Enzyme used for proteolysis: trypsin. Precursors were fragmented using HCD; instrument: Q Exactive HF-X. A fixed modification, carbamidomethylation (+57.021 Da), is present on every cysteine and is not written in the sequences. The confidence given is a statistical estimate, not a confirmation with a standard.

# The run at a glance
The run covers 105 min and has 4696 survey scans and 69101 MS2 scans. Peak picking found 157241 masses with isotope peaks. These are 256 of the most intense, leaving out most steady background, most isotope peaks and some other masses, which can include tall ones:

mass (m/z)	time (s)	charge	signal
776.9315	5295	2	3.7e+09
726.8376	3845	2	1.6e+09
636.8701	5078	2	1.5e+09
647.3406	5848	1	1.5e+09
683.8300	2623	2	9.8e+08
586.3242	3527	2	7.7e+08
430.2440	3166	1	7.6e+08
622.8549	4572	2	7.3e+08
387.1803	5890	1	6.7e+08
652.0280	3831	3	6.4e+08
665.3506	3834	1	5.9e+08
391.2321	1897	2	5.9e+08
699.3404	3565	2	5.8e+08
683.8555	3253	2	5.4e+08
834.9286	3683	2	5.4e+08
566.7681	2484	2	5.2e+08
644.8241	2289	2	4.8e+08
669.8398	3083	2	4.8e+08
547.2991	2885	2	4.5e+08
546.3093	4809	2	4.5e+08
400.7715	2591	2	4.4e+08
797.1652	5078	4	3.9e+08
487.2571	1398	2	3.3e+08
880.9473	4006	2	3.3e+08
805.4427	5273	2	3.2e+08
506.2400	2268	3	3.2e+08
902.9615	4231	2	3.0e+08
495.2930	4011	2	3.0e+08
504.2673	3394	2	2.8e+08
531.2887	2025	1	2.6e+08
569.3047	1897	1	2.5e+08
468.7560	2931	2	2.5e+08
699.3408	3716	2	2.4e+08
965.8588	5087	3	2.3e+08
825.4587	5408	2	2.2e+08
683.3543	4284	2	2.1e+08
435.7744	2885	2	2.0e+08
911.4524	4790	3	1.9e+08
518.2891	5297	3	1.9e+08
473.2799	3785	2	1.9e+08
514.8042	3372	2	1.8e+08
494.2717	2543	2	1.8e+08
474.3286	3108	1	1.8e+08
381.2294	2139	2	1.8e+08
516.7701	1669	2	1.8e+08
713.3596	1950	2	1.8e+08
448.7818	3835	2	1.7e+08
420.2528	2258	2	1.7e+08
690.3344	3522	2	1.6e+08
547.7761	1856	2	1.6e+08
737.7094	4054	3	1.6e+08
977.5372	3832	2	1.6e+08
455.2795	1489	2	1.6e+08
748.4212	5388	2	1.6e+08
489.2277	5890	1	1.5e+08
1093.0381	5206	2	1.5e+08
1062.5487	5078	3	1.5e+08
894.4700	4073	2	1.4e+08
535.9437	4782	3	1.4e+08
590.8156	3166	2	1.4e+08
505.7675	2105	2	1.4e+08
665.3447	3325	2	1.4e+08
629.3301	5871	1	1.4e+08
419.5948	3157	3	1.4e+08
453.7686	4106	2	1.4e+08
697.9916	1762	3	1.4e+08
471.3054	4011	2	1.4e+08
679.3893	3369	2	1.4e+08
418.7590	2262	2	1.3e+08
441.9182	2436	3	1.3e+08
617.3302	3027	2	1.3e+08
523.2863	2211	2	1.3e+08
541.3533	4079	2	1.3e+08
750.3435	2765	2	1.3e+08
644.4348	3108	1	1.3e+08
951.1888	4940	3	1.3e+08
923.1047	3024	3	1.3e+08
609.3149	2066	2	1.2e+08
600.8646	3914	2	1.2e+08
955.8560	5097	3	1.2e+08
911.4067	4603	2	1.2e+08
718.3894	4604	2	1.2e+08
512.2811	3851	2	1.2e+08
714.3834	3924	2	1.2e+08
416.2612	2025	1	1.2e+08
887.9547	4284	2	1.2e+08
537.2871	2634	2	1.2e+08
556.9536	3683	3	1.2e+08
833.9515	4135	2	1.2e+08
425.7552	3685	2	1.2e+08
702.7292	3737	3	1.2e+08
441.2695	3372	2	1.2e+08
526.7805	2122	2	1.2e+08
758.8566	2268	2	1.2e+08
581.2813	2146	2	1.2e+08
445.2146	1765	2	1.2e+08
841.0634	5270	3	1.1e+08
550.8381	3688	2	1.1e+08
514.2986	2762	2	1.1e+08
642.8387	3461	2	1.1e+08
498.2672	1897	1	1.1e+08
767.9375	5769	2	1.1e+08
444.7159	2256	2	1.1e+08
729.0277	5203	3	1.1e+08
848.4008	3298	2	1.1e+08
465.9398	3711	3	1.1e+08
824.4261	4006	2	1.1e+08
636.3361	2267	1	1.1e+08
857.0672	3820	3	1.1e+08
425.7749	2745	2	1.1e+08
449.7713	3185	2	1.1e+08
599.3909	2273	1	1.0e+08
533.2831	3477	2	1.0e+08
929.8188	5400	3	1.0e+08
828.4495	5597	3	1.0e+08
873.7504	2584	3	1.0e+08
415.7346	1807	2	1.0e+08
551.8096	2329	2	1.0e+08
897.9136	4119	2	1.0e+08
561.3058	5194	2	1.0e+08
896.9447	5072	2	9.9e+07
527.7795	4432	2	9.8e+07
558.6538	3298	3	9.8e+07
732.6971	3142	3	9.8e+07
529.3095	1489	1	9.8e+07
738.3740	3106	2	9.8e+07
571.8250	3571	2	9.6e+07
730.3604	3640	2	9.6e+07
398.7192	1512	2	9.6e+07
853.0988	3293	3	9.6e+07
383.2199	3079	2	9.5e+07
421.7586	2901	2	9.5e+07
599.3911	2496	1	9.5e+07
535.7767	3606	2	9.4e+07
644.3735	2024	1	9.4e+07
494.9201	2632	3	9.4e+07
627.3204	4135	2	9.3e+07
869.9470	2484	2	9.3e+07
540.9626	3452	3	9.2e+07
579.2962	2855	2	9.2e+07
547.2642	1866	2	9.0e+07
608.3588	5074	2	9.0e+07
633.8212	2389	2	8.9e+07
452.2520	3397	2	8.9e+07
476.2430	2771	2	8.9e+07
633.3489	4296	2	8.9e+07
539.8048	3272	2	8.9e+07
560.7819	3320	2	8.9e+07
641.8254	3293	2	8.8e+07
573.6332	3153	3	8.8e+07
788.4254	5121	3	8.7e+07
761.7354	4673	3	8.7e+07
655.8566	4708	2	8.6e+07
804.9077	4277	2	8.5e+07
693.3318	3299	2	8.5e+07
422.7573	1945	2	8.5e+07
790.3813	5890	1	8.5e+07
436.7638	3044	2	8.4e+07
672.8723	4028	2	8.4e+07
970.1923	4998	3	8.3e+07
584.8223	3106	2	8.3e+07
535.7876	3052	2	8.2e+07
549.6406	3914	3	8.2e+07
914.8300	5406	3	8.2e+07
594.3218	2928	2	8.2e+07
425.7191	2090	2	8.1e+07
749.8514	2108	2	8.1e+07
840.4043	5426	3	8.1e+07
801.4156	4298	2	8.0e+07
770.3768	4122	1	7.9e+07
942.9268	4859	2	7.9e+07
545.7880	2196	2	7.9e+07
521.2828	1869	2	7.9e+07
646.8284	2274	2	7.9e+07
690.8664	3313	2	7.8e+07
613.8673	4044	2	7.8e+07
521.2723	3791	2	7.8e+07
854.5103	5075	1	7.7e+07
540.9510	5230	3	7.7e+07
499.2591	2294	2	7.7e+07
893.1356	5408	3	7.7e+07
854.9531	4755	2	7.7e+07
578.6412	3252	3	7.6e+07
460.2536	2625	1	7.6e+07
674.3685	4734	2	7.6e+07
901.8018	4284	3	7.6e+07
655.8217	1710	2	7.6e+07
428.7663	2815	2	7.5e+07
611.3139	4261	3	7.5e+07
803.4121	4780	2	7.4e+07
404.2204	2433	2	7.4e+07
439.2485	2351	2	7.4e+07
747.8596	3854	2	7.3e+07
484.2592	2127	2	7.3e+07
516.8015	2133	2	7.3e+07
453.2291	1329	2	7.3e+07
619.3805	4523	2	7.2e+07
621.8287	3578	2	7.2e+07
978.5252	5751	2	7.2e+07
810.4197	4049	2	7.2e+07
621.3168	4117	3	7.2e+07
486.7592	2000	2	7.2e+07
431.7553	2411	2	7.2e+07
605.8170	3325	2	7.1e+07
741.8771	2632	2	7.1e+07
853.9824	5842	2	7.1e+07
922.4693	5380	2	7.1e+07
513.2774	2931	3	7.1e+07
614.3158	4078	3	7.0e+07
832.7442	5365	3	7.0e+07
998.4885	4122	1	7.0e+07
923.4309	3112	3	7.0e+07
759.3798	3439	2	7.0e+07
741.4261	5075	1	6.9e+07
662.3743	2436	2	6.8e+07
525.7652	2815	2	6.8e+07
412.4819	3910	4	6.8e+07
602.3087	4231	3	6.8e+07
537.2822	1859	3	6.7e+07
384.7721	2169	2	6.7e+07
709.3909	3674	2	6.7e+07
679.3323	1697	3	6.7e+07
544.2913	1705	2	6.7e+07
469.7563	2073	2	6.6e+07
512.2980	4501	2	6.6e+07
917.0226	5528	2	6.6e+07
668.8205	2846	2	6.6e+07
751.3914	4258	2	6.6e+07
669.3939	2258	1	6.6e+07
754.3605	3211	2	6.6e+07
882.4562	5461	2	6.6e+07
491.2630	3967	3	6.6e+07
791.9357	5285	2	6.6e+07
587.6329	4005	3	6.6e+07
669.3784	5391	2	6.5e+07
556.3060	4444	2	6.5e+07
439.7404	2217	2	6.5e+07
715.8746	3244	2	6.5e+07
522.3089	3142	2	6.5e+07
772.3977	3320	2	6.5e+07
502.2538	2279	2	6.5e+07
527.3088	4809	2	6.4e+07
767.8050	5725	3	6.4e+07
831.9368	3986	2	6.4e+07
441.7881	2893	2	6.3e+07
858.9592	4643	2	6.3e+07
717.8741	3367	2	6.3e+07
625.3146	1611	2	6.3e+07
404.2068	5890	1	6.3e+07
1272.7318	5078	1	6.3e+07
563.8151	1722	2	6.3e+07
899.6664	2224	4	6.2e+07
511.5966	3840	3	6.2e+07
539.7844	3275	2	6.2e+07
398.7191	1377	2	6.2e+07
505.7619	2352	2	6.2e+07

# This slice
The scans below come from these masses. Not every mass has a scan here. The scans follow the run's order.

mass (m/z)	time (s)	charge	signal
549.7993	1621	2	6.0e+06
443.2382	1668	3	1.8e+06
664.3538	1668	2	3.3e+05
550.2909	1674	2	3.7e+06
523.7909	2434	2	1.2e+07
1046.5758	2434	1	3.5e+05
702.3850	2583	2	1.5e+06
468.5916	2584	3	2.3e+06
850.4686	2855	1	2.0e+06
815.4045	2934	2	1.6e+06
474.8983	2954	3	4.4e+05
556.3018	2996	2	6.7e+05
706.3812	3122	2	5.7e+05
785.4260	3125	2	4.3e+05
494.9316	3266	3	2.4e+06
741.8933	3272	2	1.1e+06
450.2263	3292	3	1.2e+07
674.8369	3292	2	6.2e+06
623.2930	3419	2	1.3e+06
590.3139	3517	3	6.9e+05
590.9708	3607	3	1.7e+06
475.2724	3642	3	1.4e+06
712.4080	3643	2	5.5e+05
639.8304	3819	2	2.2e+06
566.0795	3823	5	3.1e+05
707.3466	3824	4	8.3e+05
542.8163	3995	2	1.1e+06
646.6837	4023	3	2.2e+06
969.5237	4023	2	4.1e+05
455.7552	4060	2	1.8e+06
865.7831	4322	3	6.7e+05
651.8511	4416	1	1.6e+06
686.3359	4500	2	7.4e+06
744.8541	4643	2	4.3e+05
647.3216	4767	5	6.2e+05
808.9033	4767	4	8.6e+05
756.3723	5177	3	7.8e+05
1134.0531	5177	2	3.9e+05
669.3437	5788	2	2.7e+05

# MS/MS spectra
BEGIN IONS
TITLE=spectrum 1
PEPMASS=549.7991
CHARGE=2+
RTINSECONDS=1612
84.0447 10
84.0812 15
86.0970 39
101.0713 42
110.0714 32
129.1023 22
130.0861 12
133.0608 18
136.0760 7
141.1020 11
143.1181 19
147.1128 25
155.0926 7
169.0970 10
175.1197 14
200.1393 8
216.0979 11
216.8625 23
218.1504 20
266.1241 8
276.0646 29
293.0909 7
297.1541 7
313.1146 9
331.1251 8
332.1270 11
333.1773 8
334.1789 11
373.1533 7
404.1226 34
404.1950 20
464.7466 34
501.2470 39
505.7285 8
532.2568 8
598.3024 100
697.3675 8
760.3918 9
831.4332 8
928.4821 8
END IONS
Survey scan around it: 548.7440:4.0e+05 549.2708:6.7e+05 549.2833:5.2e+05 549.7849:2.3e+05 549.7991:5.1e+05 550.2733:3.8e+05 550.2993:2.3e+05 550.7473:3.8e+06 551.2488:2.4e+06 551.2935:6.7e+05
Labelled peaks: 84.0447 -> imm. Q-NH3, 84.0812 -> imm. K-NH3, 86.0970 -> imm. L/I, 101.0713 -> imm. Q, 129.1023 -> y1-H2O, 130.0861 -> y1-NH3, 143.1181 -> a2, 147.1128 -> y1, 297.1541 -> int. PAQ, 464.7466 -> y9^2+, 760.3918 -> y7, 831.4332 -> y8, 928.4821 -> y9
Top hit: GIPAQNGVQSK
Estimated probability: 90%
Further peaks fit a co-eluting peptide: NCEVPPPCK, 2+, precursor 550.75. Ions: 404.1226 -> b3, 404.1950 -> y3, 501.2470 -> y4, 598.3024 -> y5, 697.3675 -> y6

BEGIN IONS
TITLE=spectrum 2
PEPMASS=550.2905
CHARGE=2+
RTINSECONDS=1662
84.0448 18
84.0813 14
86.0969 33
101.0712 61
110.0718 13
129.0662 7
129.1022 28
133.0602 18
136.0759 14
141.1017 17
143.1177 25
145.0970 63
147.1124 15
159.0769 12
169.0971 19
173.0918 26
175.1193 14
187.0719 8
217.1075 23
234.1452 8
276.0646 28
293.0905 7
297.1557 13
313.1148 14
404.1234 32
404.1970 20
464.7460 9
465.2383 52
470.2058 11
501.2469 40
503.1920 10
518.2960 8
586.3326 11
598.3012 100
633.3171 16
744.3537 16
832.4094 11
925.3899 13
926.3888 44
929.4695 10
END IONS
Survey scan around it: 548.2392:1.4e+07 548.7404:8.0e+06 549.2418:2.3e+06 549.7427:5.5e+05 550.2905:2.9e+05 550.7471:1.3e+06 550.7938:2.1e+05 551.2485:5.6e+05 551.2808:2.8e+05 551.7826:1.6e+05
Against scan 1, this peptide measures about 0.98 Da heavier. The peaks in common include that scan's y1. Shifted by that mass, divided by the ion's charge: scan 1's y8 to 832.4094, y9 to 929.4695, y9^2+ to 465.2383.
Labelled peaks: 84.0448 -> imm. Q-NH3, 84.0813 -> imm. K-NH3, 86.0969 -> imm. L/I, 101.0712 -> imm. Q, 129.1022 -> y1-H2O, 143.1177 -> a2, 147.1124 -> y1, 234.1452 -> y2, 297.1557 -> int. PAQ, 465.2383 -> y9^2+, 518.2960 -> y5, 633.3171 -> y6, 744.3537 -> y7-NH3, 832.4094 -> y8, 929.4695 -> y9
Top hit: GIPAQN[+0.9840]GVQSK
Estimated probability: 98%

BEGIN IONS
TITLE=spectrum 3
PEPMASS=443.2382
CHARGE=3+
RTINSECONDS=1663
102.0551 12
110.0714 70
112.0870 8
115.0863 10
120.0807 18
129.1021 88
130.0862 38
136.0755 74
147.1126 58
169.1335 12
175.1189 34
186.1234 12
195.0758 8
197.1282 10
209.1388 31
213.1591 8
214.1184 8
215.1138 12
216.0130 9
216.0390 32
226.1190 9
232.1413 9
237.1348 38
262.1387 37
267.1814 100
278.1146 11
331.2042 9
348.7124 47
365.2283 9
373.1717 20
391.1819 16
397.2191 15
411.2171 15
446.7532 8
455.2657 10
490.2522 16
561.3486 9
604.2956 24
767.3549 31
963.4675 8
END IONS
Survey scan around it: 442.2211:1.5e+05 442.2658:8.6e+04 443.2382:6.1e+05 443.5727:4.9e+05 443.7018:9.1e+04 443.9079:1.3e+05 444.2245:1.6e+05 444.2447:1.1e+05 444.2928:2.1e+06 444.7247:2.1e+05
Labelled peaks: 102.0551 -> imm. E, 110.0714 -> imm. H, 129.1021 -> y1-H2O, 130.0862 -> y1-NH3, 136.0755 -> imm. Y, 147.1126 -> y1, 169.1335 -> int. PV-CO, 186.1234 -> int. NV-CO, 197.1282 -> int. PV, 209.1388 -> a2, 214.1184 -> int. NV, 237.1348 -> b2, 262.1387 -> y2, 278.1146 -> int. YN, 365.2283 -> b3, 373.1717 -> y3-H2O, 391.1819 -> y3, 411.2171 -> b7-NH3^2+, 490.2522 -> y4, 561.3486 -> b5, 604.2956 -> y5, 767.3549 -> y6, 963.4675 -> y8
Top hit: HVKPVYNVEDK
Estimated probability: 99%

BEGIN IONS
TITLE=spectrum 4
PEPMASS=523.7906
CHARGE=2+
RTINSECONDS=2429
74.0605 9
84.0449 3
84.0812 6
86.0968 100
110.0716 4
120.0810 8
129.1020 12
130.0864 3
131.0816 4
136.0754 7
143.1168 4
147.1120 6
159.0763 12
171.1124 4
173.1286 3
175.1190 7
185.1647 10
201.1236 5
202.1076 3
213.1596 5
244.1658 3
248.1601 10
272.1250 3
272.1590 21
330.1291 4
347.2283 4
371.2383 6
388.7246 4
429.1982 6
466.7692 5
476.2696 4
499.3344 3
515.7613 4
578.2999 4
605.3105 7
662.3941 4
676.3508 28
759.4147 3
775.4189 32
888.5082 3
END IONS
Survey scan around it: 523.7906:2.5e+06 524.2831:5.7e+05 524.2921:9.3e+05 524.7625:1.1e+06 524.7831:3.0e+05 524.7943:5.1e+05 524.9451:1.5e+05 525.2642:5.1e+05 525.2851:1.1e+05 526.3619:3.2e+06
Labelled peaks: 74.0605 -> a1, 84.0449 -> imm. E-H2O, 84.0812 -> imm. K-NH3, 86.0968 -> imm. L/I, 129.1020 -> y1-H2O, 130.0864 -> y1-NH3, 131.0816 -> a2, 143.1168 -> int. GI-CO, 147.1120 -> y1, 159.0763 -> b2, 171.1124 -> int. GI, 173.1286 -> int. VT-CO, 185.1647 -> int. IV-CO, 201.1236 -> int. VT, 213.1596 -> int. IV, 244.1658 -> a3, 248.1601 -> y2, 272.1590 -> b3, 330.1291 -> int. AEE, 347.2283 -> y3, 429.1982 -> int. VAEE, 476.2696 -> y4, 605.3105 -> y5, 676.3508 -> y6, 775.4189 -> y7, 888.5082 -> y8
Top hit: TGIVAEEVTK
Estimated probability: 99%

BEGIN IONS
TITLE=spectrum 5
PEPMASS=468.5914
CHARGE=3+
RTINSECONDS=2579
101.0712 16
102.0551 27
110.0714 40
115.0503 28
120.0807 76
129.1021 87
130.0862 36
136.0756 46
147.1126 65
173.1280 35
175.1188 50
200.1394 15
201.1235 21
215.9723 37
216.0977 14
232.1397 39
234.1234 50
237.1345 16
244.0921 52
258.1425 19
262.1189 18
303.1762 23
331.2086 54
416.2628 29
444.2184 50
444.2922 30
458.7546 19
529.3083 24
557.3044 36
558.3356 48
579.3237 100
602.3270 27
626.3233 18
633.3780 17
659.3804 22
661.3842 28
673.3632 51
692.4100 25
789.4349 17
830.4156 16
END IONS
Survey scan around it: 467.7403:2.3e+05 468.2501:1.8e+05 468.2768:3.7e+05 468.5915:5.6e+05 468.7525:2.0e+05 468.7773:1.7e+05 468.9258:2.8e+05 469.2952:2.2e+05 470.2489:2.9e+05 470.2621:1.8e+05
Labelled peaks: 102.0551 -> imm. E, 175.1188 -> y1, 232.1397 -> y2, 258.1425 -> int. GIS, 331.2086 -> y3, 444.2184 -> b4, 444.2922 -> y4, 529.3083 -> a5, 557.3044 -> b5, 558.3356 -> y5, 626.3233 -> b6-H2O, 659.3804 -> y6
Top hit: RTEGISTTNLVGR
Estimated probability: 99%

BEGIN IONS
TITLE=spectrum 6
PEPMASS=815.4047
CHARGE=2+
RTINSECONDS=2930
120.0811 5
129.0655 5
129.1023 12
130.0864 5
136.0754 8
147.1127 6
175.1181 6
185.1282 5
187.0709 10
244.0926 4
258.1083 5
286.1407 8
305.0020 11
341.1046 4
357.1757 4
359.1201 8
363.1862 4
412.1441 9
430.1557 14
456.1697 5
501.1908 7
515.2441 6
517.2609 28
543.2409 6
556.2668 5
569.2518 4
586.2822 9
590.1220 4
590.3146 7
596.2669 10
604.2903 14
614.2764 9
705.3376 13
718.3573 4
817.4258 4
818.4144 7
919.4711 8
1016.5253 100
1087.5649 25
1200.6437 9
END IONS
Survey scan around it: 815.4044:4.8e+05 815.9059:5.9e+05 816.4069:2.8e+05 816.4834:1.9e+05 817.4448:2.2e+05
Labelled peaks: 129.0655 -> b2, 129.1023 -> y1-H2O, 130.0864 -> y1-NH3, 147.1127 -> y1, 185.1282 -> int. LA, 187.0709 -> int. GE, 244.0926 -> int. GEG, 258.1083 -> b3, 286.1407 -> int. GDL, 357.1757 -> int. GDLA, 359.1201 -> int. GEGD, 412.1441 -> b5-H2O, 430.1557 -> b5, 515.2441 -> a6, 517.2609 -> y5, 543.2409 -> b6, 586.2822 -> y6-H2O, 596.2669 -> b7-H2O, 604.2903 -> y6, 614.2764 -> b7, 705.3376 -> y7, 818.4144 -> y8, 919.4711 -> y9, 1016.5253 -> y10, 1087.5649 -> y11, 1200.6437 -> y12
Top hit: AGEGDLAPTITSPSGEK
Estimated probability: 99%

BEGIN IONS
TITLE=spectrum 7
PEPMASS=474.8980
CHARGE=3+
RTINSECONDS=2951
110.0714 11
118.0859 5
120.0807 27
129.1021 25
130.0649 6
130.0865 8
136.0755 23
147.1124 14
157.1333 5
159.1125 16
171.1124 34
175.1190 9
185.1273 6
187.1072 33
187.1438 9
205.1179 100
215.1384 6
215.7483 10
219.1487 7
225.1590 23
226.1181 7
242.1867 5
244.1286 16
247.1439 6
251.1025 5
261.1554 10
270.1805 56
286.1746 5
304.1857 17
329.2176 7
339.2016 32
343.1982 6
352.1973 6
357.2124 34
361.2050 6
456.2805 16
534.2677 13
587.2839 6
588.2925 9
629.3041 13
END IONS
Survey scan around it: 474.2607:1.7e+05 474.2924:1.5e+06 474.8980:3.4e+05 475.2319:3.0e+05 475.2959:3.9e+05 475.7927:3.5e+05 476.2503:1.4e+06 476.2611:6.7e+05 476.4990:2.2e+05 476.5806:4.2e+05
Labelled peaks: 110.0714 -> imm. H, 129.1021 -> y1-H2O, 130.0865 -> y1-NH3, 136.0755 -> imm. Y, 147.1124 -> y1, 187.1438 -> a2, 215.1384 -> b2, 244.1286 -> y2-NH3, 261.1554 -> y2, 352.1973 -> b3, 534.2677 -> y4, 629.3041 -> b5
Top hit: TLHYNPYSWNK
Estimated probability: 99%

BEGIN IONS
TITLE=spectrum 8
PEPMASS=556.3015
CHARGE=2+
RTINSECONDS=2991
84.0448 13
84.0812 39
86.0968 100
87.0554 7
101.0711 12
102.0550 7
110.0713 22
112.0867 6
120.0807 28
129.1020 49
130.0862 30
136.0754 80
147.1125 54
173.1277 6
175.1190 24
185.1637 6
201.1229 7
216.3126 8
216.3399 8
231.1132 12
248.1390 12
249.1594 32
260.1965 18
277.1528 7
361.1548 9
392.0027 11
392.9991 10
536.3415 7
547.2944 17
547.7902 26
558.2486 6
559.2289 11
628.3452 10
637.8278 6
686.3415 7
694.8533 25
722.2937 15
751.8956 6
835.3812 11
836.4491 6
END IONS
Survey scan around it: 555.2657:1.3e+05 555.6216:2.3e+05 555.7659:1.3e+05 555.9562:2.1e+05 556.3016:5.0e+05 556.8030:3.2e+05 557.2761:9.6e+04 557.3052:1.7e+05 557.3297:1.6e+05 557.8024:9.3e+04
Labelled peaks: 84.0448 -> imm. Q-NH3, 84.0812 -> imm. K-NH3, 86.0968 -> imm. L/I, 101.0711 -> a1, 110.0713 -> imm. H, 120.0807 -> imm. F, 129.1020 -> y1-H2O, 130.0862 -> y1-NH3, 136.0754 -> imm. Y, 147.1125 -> y1, 248.1390 -> a2, 249.1594 -> int. YI-CO, 260.1965 -> y2, 277.1528 -> int. YI, 361.1548 -> b5-H2O^2+, 536.3415 -> y4, 547.2944 -> prec-H2O^2+, 547.7902 -> prec-NH3^2+, 558.2486 -> b4-H2O, 559.2289 -> b4-NH3, 722.2937 -> b5-NH3, 835.3812 -> b6-NH3
Top hit: QFYHYIIK
Estimated probability: 90%

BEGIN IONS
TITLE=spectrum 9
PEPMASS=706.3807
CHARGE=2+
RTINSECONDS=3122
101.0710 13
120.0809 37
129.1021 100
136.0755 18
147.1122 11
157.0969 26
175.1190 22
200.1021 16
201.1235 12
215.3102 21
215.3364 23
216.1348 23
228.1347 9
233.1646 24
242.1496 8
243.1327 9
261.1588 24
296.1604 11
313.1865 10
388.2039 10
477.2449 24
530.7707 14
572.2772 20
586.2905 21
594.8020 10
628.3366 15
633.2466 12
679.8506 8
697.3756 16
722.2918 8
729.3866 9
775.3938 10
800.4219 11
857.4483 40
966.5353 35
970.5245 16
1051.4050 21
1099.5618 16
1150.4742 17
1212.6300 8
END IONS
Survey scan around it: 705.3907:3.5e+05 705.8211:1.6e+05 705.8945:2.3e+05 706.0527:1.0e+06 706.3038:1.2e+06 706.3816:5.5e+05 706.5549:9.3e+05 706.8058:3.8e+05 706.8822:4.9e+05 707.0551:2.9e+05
Labelled peaks: 101.0710 -> a1, 175.1190 -> y1, 200.1021 -> b2, 242.1496 -> int. LGA, 296.1604 -> b3-NH3, 313.1865 -> b3, 628.3366 -> y5, 697.3756 -> prec-H2O^2+, 729.3866 -> y6, 800.4219 -> y7, 857.4483 -> y8, 970.5245 -> y9, 1099.5618 -> y10
Top hit: QAIELGATPVQER
Estimated probability: 99%

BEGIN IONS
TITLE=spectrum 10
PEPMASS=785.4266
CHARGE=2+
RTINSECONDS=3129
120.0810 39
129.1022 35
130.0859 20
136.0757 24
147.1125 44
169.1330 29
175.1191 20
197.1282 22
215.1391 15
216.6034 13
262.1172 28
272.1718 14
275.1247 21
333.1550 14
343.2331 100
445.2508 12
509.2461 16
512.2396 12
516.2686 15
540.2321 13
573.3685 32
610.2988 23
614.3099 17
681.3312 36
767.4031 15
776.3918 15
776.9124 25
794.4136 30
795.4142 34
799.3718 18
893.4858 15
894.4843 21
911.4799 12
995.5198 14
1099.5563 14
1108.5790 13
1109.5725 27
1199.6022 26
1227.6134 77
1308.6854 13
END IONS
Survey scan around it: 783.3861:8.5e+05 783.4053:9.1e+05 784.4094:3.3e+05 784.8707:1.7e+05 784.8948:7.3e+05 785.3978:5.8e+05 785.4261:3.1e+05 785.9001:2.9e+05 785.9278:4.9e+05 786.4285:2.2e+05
Labelled peaks: 129.1022 -> y1-H2O, 130.0859 -> y1-NH3, 147.1125 -> y1, 169.1330 -> a2, 197.1282 -> b2, 343.2331 -> y3, 614.3099 -> b11^2+, 776.9124 -> prec-NH3^2+, 911.4799 -> b8, 1099.5563 -> b10, 1199.6022 -> y11-H2O, 1227.6134 -> b11
Top hit: PVRIEGCVSTQPVK
Estimated probability: 80%

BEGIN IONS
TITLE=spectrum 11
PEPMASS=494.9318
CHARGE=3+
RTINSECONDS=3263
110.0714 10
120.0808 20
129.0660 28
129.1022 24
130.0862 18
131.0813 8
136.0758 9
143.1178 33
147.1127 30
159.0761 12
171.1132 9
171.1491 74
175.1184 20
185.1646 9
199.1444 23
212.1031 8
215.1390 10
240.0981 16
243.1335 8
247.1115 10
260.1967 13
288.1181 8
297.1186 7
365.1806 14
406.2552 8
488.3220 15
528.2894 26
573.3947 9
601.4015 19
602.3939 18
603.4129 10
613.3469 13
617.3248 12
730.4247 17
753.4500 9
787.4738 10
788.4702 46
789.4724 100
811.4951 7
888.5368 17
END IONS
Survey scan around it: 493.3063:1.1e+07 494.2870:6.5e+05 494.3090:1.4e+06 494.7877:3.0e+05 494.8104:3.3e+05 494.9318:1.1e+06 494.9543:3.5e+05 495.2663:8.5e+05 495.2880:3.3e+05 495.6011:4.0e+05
Labelled peaks: none made
Top hit: unidentified

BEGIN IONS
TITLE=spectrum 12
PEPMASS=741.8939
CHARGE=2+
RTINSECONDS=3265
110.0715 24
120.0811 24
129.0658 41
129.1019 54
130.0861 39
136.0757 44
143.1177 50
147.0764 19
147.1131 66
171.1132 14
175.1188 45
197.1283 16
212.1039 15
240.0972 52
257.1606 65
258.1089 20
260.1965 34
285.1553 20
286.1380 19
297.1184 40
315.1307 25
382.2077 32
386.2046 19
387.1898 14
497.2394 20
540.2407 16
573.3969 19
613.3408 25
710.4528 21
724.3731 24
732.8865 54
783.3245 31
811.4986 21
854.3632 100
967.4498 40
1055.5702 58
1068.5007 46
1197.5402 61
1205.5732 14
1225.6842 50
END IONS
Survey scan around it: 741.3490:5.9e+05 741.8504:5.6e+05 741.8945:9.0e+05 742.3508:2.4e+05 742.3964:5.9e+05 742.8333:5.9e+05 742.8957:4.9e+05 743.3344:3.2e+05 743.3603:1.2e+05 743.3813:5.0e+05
Labelled peaks: none made
Top hit: no reliable match

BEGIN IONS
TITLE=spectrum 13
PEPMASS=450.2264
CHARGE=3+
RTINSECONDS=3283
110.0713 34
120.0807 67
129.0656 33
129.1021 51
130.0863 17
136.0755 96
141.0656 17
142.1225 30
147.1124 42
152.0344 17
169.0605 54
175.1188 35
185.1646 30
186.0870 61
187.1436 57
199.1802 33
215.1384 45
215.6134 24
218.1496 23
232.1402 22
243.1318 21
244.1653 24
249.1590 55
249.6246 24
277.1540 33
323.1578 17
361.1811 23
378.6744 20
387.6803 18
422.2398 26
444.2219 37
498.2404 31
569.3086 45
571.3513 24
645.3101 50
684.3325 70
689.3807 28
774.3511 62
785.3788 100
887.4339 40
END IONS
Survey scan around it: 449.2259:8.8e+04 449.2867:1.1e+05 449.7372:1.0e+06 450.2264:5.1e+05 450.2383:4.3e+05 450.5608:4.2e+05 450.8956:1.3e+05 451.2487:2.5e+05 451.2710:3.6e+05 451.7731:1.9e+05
Labelled peaks: 110.0713 -> imm. H, 120.0807 -> imm. F, 136.0755 -> imm. Y, 169.0605 -> b2-NH3, 175.1188 -> y1, 186.0870 -> b2, 215.1384 -> int. IE-CO, 232.1402 -> y2, 243.1318 -> int. IE, 249.1590 -> int. YL-CO, 249.6246 -> y4^2+, 277.1540 -> int. YL, 323.1578 -> y5^2+, 361.1811 -> y3, 378.6744 -> y6-H2O^2+, 387.6803 -> y6^2+, 444.2219 -> y7^2+, 498.2404 -> y4, 645.3101 -> y5, 774.3511 -> y6, 887.4339 -> y7
Top hit: GQYLIEFHEGR
Estimated probability: 99%

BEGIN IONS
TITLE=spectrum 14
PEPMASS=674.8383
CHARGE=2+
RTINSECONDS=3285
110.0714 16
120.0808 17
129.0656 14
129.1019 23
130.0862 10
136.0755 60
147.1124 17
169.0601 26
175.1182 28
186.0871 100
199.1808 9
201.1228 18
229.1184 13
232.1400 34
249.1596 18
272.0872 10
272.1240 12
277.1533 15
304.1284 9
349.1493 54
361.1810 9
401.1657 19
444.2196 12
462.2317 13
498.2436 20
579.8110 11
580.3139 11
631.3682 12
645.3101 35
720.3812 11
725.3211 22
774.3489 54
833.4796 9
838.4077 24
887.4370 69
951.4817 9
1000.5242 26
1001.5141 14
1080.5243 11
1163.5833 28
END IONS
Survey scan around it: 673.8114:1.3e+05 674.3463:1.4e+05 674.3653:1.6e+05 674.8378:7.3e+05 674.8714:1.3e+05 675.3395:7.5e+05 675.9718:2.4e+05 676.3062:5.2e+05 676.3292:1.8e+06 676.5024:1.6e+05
The same neutral mass as scan 13, in a different charge state and at about the same time. Recurring here: scan 13's y1, y2, y3, y4, y5, y6, y7 and y7^2+.
Labelled peaks: 110.0714 -> imm. H, 120.0808 -> imm. F, 136.0755 -> imm. Y, 169.0601 -> b2-NH3, 175.1182 -> y1, 186.0871 -> b2, 232.1400 -> y2, 249.1596 -> int. YL-CO, 277.1533 -> int. YL, 349.1493 -> b3, 361.1810 -> y3, 444.2196 -> y7^2+, 462.2317 -> b4, 498.2436 -> y4, 645.3101 -> y5, 774.3489 -> y6, 887.4370 -> y7, 1000.5242 -> y8, 1163.5833 -> y9
Top hit: GQYLIEFHEGR
Estimated probability: 99%

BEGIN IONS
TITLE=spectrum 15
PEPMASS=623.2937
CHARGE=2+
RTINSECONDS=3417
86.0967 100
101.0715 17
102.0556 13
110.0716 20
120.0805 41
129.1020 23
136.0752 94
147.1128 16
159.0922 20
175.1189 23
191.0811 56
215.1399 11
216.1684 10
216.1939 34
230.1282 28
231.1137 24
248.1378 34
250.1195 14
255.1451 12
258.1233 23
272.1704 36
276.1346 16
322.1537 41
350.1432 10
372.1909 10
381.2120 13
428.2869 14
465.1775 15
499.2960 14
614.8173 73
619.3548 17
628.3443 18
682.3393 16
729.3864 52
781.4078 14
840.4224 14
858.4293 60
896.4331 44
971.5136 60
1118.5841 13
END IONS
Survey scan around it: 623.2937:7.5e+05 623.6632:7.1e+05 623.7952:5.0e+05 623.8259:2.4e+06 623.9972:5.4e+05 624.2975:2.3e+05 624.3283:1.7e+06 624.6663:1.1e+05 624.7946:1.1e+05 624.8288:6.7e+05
Labelled peaks: 102.0556 -> imm. E, 129.1020 -> y1-H2O, 136.0752 -> imm. Y, 147.1128 -> y1, 159.0922 -> imm. W, 322.1537 -> a2, 381.2120 -> y3, 465.1775 -> b3, 682.3393 -> y6, 781.4078 -> y7, 896.4331 -> y8
Top hit: YWDVTAEYAK
Estimated probability: 99%
Further peaks fit a co-eluting peptide: QFLETENLPR, 2+, precursor 623.83. Ions: 175.1189 -> y1, 272.1704 -> y2, 276.1346 -> b2, 499.2960 -> y4, 628.3443 -> y5, 729.3864 -> y6, 858.4293 -> y7, 971.5136 -> y8, 1118.5841 -> y9

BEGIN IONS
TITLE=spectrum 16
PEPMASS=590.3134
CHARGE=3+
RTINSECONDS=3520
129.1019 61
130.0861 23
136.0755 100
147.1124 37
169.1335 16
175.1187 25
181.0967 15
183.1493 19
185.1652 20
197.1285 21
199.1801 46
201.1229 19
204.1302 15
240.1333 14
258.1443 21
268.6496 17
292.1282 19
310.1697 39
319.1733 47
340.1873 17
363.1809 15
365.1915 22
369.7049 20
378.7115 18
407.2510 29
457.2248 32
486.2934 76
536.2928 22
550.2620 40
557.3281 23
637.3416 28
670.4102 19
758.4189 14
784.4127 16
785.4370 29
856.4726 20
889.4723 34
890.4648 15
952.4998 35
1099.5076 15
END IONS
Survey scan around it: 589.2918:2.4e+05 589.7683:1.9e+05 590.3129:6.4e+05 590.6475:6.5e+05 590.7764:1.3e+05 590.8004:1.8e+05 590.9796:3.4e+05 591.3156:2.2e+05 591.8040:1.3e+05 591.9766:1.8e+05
Labelled peaks: 129.1019 -> y1-H2O, 130.0861 -> y1-NH3, 147.1124 -> y1, 204.1302 -> b3^2+, 258.1443 -> y2-H2O, 268.6496 -> b4^2+, 310.1697 -> b5-H2O^2+, 319.1733 -> b5^2+, 340.1873 -> int. PLE, 407.2510 -> b3, 457.2248 -> b7^2+, 486.2934 -> y4, 536.2928 -> b4, 550.2620 -> b9^2+, 557.3281 -> y5, 637.3416 -> b5, 670.4102 -> y6, 784.4127 -> b6, 785.4370 -> y7, 856.4726 -> y8, 1099.5076 -> b9
Top hit: RLHETFEADLAPLEK
Estimated probability: 99%

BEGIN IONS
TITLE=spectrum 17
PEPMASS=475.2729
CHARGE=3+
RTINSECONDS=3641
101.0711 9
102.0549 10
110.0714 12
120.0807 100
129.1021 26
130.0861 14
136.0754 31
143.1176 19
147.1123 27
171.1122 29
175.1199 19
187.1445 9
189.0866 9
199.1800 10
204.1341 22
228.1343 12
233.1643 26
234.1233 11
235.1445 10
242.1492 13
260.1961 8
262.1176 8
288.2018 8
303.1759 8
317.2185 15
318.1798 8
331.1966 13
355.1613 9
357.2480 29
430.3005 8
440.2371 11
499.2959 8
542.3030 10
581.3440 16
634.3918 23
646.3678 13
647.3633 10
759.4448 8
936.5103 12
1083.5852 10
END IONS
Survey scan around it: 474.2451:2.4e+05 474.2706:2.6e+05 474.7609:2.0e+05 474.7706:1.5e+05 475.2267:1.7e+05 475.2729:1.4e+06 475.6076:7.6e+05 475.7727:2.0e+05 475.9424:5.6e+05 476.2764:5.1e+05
Labelled peaks: 101.0711 -> imm. Q, 110.0714 -> imm. H, 120.0807 -> imm. F, 129.1021 -> y1-H2O, 130.0861 -> y1-NH3, 143.1176 -> a2, 147.1123 -> y1, 171.1122 -> b2, 228.1343 -> int. GAV, 234.1233 -> int. FN-CO, 242.1492 -> b3, 260.1961 -> y2, 262.1176 -> int. FN, 318.1798 -> int. AVF, 357.2480 -> y3, 542.3030 -> y9^2+, 581.3440 -> y5, 1083.5852 -> y9
Top hit: LGAVFNQISHPLK
Estimated probability: 99%

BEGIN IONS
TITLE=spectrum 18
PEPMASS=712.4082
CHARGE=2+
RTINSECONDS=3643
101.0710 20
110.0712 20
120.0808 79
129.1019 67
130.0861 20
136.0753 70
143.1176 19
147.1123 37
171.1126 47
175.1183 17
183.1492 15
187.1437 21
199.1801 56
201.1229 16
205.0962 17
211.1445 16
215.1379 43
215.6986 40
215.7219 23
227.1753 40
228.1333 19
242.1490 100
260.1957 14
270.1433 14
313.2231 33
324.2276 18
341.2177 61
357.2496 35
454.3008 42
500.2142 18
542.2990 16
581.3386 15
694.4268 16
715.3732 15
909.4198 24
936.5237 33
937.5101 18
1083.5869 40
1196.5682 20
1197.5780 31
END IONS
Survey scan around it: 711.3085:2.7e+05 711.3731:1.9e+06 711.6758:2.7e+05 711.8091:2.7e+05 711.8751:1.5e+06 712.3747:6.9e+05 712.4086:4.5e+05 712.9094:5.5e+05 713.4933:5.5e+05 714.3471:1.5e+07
The same neutral mass as scan 17, in a different charge state and at about the same time. Recurring here: scan 17's b2, b3, y1, y2, y3, y5, y9 and y9^2+.
Labelled peaks: 101.0710 -> imm. Q, 110.0712 -> imm. H, 120.0808 -> imm. F, 129.1019 -> y1-H2O, 130.0861 -> y1-NH3, 143.1176 -> a2, 147.1123 -> y1, 171.1126 -> b2, 183.1492 -> int. PL-CO, 201.1229 -> int. IS, 211.1445 -> int. PL, 228.1333 -> int. GAV, 242.1490 -> b3, 260.1957 -> y2, 313.2231 -> a4, 341.2177 -> b4, 357.2496 -> y3, 542.2990 -> y9^2+, 581.3386 -> y5, 694.4268 -> y6, 936.5237 -> y8, 1083.5869 -> y9
Top hit: LGAVFNQISHPLK
Estimated probability: 99%

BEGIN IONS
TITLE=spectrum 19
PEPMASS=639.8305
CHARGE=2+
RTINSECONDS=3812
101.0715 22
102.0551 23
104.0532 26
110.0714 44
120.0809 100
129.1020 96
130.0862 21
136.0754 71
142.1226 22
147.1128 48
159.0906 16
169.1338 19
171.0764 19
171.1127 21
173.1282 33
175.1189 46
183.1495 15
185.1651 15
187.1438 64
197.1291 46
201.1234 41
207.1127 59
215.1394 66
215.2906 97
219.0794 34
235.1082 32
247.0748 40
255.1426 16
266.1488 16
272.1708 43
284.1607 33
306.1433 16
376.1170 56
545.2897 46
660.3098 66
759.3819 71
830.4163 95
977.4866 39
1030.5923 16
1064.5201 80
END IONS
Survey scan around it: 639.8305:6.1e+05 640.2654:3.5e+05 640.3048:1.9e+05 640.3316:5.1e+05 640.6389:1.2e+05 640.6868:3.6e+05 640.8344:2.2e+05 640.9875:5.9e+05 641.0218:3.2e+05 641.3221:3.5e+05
Labelled peaks: 120.0809 -> imm. F, 171.1127 -> int. AV, 175.1189 -> y1, 187.1438 -> a2, 197.1291 -> b2-H2O, 207.1127 -> int. SF-CO, 215.1394 -> b2, 235.1082 -> int. SF, 255.1426 -> y2-NH3, 272.1708 -> y2, 284.1607 -> b3-H2O, 306.1433 -> int. SFA, 545.2897 -> y4, 660.3098 -> y5, 759.3819 -> y6, 830.4163 -> y7, 977.4866 -> y8, 1064.5201 -> y9
Top hit: LTSFAVDCIPR
Estimated probability: 99%

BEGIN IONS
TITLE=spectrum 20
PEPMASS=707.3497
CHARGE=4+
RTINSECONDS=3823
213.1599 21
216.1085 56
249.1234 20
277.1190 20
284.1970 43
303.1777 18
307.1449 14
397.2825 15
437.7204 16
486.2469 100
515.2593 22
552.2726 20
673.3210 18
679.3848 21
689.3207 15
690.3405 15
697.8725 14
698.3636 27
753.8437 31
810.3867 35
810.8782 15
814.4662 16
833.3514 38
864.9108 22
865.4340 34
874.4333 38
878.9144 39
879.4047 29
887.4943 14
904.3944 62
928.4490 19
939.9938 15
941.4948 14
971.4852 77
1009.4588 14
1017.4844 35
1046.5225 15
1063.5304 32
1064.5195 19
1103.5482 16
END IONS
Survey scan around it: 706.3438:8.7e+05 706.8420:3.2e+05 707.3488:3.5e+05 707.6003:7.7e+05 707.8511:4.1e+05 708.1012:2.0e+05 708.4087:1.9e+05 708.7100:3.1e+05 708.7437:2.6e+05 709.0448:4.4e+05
Labelled peaks: 249.1234 -> a2, 277.1190 -> b2, 307.1449 -> y2, 437.7204 -> y7^2+, 486.2469 -> y8^2+, 689.3207 -> b11^2+, 753.8437 -> b12^2+, 810.3867 -> b13^2+, 874.4333 -> y7, 878.9144 -> b14^2+, 928.4490 -> b15^2+, 971.4852 -> y8
Top hit: FEYIHGHVEHQELHVPPLDELCK
Estimated probability: 90%

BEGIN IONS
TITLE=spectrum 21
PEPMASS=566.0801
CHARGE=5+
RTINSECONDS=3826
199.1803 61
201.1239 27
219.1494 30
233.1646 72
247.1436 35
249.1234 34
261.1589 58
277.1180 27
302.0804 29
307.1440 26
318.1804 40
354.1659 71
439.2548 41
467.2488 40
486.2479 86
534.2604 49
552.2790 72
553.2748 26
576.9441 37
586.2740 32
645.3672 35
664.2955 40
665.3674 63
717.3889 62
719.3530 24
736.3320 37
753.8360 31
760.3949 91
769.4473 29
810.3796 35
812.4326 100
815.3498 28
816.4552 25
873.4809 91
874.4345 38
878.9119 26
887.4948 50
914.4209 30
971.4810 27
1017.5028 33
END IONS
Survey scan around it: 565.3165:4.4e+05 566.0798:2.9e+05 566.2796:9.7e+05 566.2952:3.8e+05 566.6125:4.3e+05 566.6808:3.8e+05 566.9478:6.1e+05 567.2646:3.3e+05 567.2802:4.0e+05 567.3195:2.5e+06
Same neutral mass as scan 20, at another charge and at about the same time. Shared peaks include that scan's b2, b12^2+, b13^2+, b14^2+, y2, y7, y8 and y8^2+.
Labelled peaks: 249.1234 -> a2, 277.1180 -> b2, 307.1440 -> y2, 486.2479 -> y8^2+, 553.2748 -> b4, 586.2740 -> b14^3+, 664.2955 -> y5, 753.8360 -> b12^2+, 810.3796 -> b13^2+, 874.4345 -> y7, 878.9119 -> b14^2+, 971.4810 -> y8
Top hit: FEYIHGHVEHQELHVPPLDELCK
Estimated probability: 90%

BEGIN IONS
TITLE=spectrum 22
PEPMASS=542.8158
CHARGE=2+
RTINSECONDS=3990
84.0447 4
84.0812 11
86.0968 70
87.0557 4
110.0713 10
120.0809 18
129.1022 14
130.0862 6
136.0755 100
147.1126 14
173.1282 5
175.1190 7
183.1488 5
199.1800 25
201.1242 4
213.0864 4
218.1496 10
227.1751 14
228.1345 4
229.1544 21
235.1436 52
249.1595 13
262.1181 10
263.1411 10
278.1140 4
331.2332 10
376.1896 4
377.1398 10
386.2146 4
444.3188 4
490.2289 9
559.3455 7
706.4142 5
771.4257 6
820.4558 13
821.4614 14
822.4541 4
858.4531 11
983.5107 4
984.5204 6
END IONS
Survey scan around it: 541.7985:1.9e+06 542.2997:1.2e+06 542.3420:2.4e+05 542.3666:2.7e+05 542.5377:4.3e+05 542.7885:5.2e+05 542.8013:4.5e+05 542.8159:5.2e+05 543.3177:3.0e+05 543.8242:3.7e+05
Labelled peaks: 84.0447 -> imm. E-H2O, 84.0812 -> imm. K-NH3, 86.0968 -> imm. L/I, 129.1022 -> y1-H2O, 130.0862 -> y1-NH3, 147.1126 -> y1, 199.1800 -> a2, 227.1751 -> b2, 386.2146 -> y7^2+, 559.3455 -> y5, 771.4257 -> y7, 858.4531 -> y8
Top hit: LLSPDLLEGK
Estimated probability: 90%

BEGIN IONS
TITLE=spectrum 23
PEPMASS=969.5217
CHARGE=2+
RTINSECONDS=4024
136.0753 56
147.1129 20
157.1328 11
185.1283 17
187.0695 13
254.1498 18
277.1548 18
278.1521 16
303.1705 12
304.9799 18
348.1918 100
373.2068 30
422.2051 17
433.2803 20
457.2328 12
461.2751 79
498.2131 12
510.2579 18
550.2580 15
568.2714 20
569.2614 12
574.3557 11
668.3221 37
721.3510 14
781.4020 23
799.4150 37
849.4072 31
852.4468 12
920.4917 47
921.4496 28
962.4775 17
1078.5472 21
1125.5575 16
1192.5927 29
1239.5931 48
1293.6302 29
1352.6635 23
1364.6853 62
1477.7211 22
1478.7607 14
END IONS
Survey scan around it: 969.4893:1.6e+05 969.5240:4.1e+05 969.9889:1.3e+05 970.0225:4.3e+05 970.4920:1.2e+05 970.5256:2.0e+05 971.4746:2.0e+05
Labelled peaks: 136.0753 -> imm. Y, 147.1129 -> y1, 157.1328 -> a2, 185.1283 -> b2, 277.1548 -> int. LY, 348.1918 -> b3, 373.2068 -> y3, 433.2803 -> a4, 461.2751 -> b4, 510.2579 -> y4, 574.3557 -> b5, 920.4917 -> y8, 1078.5472 -> y10, 1192.5927 -> y11, 1293.6302 -> y12, 1364.6853 -> y13
Top hit: ALYLIATNGTPELAHPEK
Estimated probability: 99%

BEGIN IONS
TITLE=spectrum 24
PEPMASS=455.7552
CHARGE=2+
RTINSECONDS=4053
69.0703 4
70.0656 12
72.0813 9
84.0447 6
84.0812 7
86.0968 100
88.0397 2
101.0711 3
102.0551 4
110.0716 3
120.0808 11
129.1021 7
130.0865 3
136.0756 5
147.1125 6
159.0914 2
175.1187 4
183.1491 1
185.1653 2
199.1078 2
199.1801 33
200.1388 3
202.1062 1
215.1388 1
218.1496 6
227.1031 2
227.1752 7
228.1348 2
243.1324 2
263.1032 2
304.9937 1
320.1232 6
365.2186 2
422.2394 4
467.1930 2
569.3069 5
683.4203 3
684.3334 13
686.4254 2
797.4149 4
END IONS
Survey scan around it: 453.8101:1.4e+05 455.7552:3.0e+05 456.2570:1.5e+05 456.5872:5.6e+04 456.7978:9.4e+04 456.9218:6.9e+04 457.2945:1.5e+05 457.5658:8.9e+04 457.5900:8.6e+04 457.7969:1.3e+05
Labelled peaks: 84.0812 -> imm. K-NH3, 86.0968 -> imm. L/I, 88.0397 -> imm. D, 120.0808 -> imm. F, 129.1021 -> y1-H2O, 130.0865 -> y1-NH3, 147.1125 -> y1, 199.1801 -> a2, 200.1388 -> y2-H2O, 218.1496 -> y2, 227.1752 -> b2, 263.1032 -> int. DF, 320.1232 -> int. DFG, 365.2186 -> y3, 422.2394 -> y4, 467.1930 -> int. DFGF, 569.3069 -> y5, 684.3334 -> y6, 797.4149 -> y7
Top hit: IIDFGFAK
Estimated probability: 99%

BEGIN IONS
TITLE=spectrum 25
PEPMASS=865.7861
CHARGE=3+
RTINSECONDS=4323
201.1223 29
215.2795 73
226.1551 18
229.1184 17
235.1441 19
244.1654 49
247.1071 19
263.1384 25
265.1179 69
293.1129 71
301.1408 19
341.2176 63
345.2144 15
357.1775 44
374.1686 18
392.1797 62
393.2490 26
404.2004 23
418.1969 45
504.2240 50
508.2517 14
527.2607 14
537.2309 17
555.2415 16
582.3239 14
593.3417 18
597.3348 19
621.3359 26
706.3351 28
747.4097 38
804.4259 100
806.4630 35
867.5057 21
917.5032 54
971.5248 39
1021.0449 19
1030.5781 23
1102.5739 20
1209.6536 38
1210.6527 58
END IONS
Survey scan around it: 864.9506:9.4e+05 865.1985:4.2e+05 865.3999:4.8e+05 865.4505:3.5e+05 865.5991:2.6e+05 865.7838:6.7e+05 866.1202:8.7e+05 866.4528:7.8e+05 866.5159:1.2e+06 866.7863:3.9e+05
Labelled peaks: 226.1551 -> y2-H2O, 235.1441 -> int. YV-CO, 244.1654 -> y2, 263.1384 -> int. YV, 265.1179 -> a2, 293.1129 -> b2, 345.2144 -> y3, 357.1775 -> int. DQL, 374.1686 -> b3-H2O, 392.1797 -> b3, 537.2309 -> b4-H2O, 555.2415 -> b4, 582.3239 -> int. PKDQL, 747.4097 -> y7, 804.4259 -> y8, 806.4630 -> y15^2+, 917.5032 -> y9, 971.5248 -> y18^2+, 1021.0449 -> y19^2+, 1030.5781 -> y10, 1102.5739 -> y20^2+
Top hit: EYVYVSQDPKDQLLLGPAYATPK
Estimated probability: 99%

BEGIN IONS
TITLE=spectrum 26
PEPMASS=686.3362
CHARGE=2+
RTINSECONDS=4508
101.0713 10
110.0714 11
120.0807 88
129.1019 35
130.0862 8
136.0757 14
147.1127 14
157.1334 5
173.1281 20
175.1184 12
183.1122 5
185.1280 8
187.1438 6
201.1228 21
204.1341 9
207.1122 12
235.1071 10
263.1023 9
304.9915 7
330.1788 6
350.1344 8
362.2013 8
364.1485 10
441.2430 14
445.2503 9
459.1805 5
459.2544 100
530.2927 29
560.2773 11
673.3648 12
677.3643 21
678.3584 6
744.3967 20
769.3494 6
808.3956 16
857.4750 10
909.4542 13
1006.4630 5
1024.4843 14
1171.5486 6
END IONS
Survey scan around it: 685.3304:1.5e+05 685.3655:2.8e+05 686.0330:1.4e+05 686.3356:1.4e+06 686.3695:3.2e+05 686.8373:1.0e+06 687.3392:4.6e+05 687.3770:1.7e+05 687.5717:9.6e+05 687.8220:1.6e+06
Labelled peaks: 120.0807 -> imm. F, 129.1019 -> y1-H2O, 130.0862 -> y1-NH3, 147.1127 -> y1, 173.1281 -> a2, 183.1122 -> b2-H2O, 201.1228 -> b2, 204.1341 -> y2, 207.1122 -> int. SF-CO, 235.1071 -> int. SF, 263.1023 -> int. FD, 330.1788 -> b3-H2O, 350.1344 -> int. SFD, 362.2013 -> y4, 364.1485 -> int. FDT, 441.2430 -> y5-H2O, 459.2544 -> y5, 530.2927 -> y6, 677.3643 -> y7, 808.3956 -> y8, 909.4542 -> y9, 1006.4630 -> y10-H2O, 1024.4843 -> y10, 1171.5486 -> y11
Top hit: LSFDTMFAPGTGK
Estimated probability: 99%

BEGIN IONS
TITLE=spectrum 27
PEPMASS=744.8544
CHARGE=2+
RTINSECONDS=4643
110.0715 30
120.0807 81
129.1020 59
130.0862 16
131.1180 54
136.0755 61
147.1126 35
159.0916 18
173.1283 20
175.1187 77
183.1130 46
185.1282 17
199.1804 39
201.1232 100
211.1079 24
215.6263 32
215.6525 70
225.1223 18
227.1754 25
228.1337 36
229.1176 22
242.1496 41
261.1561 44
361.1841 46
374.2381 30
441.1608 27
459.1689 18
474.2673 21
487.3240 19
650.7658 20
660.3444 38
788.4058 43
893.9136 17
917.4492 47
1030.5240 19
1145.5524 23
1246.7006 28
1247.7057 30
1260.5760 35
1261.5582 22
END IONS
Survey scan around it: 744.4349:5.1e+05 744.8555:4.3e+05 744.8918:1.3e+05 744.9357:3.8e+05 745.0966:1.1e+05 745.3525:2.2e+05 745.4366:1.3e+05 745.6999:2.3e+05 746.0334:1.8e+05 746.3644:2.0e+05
Labelled peaks: 159.0916 -> imm. W, 175.1187 -> y1, 201.1232 -> a2, 211.1079 -> b2-H2O, 229.1176 -> b2, 361.1841 -> y3, 441.1608 -> b4-H2O, 459.1689 -> b4, 474.2673 -> y4, 660.3444 -> y5, 788.4058 -> y6, 917.4492 -> y7, 1030.5240 -> y8, 1145.5524 -> y9, 1260.5760 -> y10
Top hit: EVDDLEQWIADR
Estimated probability: 99%

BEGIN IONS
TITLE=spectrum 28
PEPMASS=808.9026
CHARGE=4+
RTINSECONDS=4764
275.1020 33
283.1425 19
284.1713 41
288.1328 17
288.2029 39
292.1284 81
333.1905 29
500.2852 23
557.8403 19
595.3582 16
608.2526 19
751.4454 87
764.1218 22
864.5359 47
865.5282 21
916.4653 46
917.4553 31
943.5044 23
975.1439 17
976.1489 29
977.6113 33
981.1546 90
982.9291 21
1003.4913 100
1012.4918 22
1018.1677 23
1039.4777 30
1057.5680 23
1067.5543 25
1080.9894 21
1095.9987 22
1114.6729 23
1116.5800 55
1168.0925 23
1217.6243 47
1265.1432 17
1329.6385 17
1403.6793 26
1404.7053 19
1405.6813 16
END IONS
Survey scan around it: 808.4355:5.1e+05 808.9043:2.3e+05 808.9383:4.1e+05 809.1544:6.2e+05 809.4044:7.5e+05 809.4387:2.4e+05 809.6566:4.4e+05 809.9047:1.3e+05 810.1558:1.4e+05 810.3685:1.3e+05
Labelled peaks: 275.1020 -> b2-NH3, 284.1713 -> y2, 292.1284 -> b2, 557.8403 -> y10^2+, 751.4454 -> y7, 864.5359 -> y8, 977.6113 -> y9, 981.1546 -> y28^3+, 1067.5543 -> y19^2+, 1114.6729 -> y10, 1405.6813 -> y26-NH3^2+
Top hit: YQGGNNAGHTVSDGTTTFYFHLIPSGIIHK
Estimated probability: 60%

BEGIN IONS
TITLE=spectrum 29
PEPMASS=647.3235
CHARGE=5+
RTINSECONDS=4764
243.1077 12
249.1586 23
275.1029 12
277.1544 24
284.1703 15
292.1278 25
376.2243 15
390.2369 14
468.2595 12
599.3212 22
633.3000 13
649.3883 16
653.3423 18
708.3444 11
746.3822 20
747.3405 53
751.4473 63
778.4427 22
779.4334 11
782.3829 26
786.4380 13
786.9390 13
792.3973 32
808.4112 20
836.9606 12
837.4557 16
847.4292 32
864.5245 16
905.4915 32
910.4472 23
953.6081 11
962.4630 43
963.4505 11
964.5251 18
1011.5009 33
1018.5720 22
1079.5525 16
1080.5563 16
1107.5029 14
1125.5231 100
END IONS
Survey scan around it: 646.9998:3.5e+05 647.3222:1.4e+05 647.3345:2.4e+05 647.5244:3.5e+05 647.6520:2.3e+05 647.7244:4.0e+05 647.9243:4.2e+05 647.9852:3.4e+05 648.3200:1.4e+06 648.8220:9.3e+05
Labelled peaks: 275.1029 -> b2-NH3, 284.1703 -> y2, 292.1278 -> b2, 376.2243 -> y7^2+, 751.4473 -> y7, 786.4380 -> y13^2+, 786.9390 -> y13^2+ 13C, 836.9606 -> y14^2+, 837.4557 -> y14^2+ 13C, 864.5245 -> y8
Top hit: YQGGNNAGHTVSDGTTTFYFHLIPSGIIHK
Estimated probability: 60%
Further peaks fit a co-eluting peptide: AVYDTFGFTFK, 2+, precursor 648.32. Ions: 746.3822 -> y6, 847.4292 -> y7, 962.4630 -> y8, 1125.5231 -> y9

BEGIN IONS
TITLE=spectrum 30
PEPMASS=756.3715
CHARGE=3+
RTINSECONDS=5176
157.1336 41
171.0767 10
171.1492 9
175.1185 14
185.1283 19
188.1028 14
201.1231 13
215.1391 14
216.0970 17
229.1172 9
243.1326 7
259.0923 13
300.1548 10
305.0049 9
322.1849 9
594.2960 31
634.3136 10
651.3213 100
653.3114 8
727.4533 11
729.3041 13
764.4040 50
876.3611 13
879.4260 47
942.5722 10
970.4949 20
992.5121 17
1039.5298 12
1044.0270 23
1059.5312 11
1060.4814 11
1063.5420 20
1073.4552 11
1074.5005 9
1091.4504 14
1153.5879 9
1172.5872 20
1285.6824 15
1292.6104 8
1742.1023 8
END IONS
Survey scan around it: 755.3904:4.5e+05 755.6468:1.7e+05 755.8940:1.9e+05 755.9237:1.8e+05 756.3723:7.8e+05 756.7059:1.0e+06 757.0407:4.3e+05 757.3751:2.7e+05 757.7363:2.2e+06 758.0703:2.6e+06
Labelled peaks: 157.1336 -> int. LA-CO, 175.1185 -> y1, 185.1283 -> int. LA, 188.1028 -> a2, 201.1231 -> int. LD-CO, 216.0970 -> b2, 229.1172 -> int. LD, 300.1548 -> int. TPT, 322.1849 -> y2, 594.2960 -> y5, 651.3213 -> y6, 764.4040 -> y7, 879.4260 -> y8, 992.5121 -> y9, 1063.5420 -> y10, 1073.4552 -> b11-H2O, 1091.4504 -> b11
Top hit: NTPTGAETGDFLALDLGGTNFR
Estimated probability: 90%

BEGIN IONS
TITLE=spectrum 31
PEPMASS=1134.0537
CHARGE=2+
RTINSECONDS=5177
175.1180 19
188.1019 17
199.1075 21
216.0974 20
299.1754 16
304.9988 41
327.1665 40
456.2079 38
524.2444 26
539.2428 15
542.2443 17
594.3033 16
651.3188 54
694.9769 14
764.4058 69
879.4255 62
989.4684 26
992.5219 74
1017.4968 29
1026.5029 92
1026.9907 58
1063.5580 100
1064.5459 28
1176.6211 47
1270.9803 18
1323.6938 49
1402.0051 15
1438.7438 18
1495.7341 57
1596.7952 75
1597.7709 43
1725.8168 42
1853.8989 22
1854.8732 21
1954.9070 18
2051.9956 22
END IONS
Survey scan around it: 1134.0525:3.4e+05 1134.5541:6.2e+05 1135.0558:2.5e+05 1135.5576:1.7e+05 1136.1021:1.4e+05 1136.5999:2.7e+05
The same neutral mass as scan 30, at another charge and at about the same time. Shared peaks include that scan's b2, y1, y5, y6, y7, y8, y9 and y10.
Labelled peaks: 175.1180 -> y1, 188.1019 -> a2, 199.1075 -> int. TP, 216.0974 -> b2, 327.1665 -> int. PTGA, 456.2079 -> int. PTGAE, 524.2444 -> b6-H2O, 594.3033 -> y5, 651.3188 -> y6, 764.4058 -> y7, 879.4255 -> y8, 992.5219 -> y9, 1017.4968 -> y20-H2O^2+, 1026.5029 -> y20^2+, 1063.5580 -> y10, 1176.6211 -> y11, 1323.6938 -> y12, 1438.7438 -> y13, 1495.7341 -> y14, 1596.7952 -> y15, 1725.8168 -> y16, 1853.8989 -> y18, 2051.9956 -> y20
Top hit: NTPTGAETGDFLALDLGGTNFR
Estimated probability: 99%

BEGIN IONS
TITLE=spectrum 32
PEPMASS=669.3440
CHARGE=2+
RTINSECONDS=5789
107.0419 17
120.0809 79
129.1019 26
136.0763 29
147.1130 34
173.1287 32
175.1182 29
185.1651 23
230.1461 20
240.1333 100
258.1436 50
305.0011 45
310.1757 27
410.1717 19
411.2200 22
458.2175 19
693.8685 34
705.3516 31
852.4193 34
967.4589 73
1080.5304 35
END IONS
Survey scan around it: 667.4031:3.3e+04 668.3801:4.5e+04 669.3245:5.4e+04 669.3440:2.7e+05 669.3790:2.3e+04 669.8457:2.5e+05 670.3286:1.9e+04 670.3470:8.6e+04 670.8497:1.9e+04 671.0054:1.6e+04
Labelled peaks: 120.0809 -> imm. F, 129.1019 -> y1-H2O, 136.0763 -> imm. Y, 147.1130 -> y1, 230.1461 -> a3, 240.1333 -> b3-H2O, 258.1436 -> b3, 310.1757 -> y2, 411.2200 -> y3, 705.3516 -> y5, 852.4193 -> y6, 967.4589 -> y7, 1080.5304 -> y8
Top hit: GSLLDFFFTYK
Estimated probability: 99%

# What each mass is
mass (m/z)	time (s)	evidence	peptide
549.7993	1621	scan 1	GIPAQNGVQSK
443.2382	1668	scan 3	HVKPVYNVEDK
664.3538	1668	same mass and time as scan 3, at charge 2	HVKPVYNVEDK
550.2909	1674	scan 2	GIPAQN[+0.9840]GVQSK
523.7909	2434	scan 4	TGIVAEEVTK
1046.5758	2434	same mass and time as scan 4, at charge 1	TGIVAEEVTK
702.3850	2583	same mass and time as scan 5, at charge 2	RTEGISTTNLVGR
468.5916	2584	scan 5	RTEGISTTNLVGR
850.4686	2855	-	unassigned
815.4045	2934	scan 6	AGEGDLAPTITSPSGEK
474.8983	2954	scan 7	TLHYNPYSWNK
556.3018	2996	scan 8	QFYHYIIK
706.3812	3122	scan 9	QAIELGATPVQER
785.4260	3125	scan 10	PVRIEGCVSTQPVK (uncertain)
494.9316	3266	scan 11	unassigned
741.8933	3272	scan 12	unassigned
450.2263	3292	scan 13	GQYLIEFHEGR
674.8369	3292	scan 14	GQYLIEFHEGR
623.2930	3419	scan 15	YWDVTAEYAK
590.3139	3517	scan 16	RLHETFEADLAPLEK
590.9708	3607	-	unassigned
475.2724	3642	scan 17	LGAVFNQISHPLK
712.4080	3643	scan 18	LGAVFNQISHPLK
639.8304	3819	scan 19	LTSFAVDCIPR
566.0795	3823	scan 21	FEYIHGHVEHQELHVPPLDELCK
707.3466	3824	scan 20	FEYIHGHVEHQELHVPPLDELCK
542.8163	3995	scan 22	LLSPDLLEGK
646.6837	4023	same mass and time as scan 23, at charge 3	ALYLIATNGTPELAHPEK
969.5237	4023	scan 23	ALYLIATNGTPELAHPEK
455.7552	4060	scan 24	IIDFGFAK
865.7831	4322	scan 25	EYVYVSQDPKDQLLLGPAYATPK
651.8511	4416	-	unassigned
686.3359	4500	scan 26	LSFDTMFAPGTGK
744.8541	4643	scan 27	EVDDLEQWIADR
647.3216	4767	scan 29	YQGGNNAGHTVSDGTTTFYFHLIPSGIIHK (uncertain)
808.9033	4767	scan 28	YQGGNNAGHTVSDGTTTFYFHLIPSGIIHK (uncertain)
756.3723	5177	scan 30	NTPTGAETGDFLALDLGGTNFR
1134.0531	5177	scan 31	NTPTGAETGDFLALDLGGTNFR
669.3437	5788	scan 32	GSLLDFFFTYK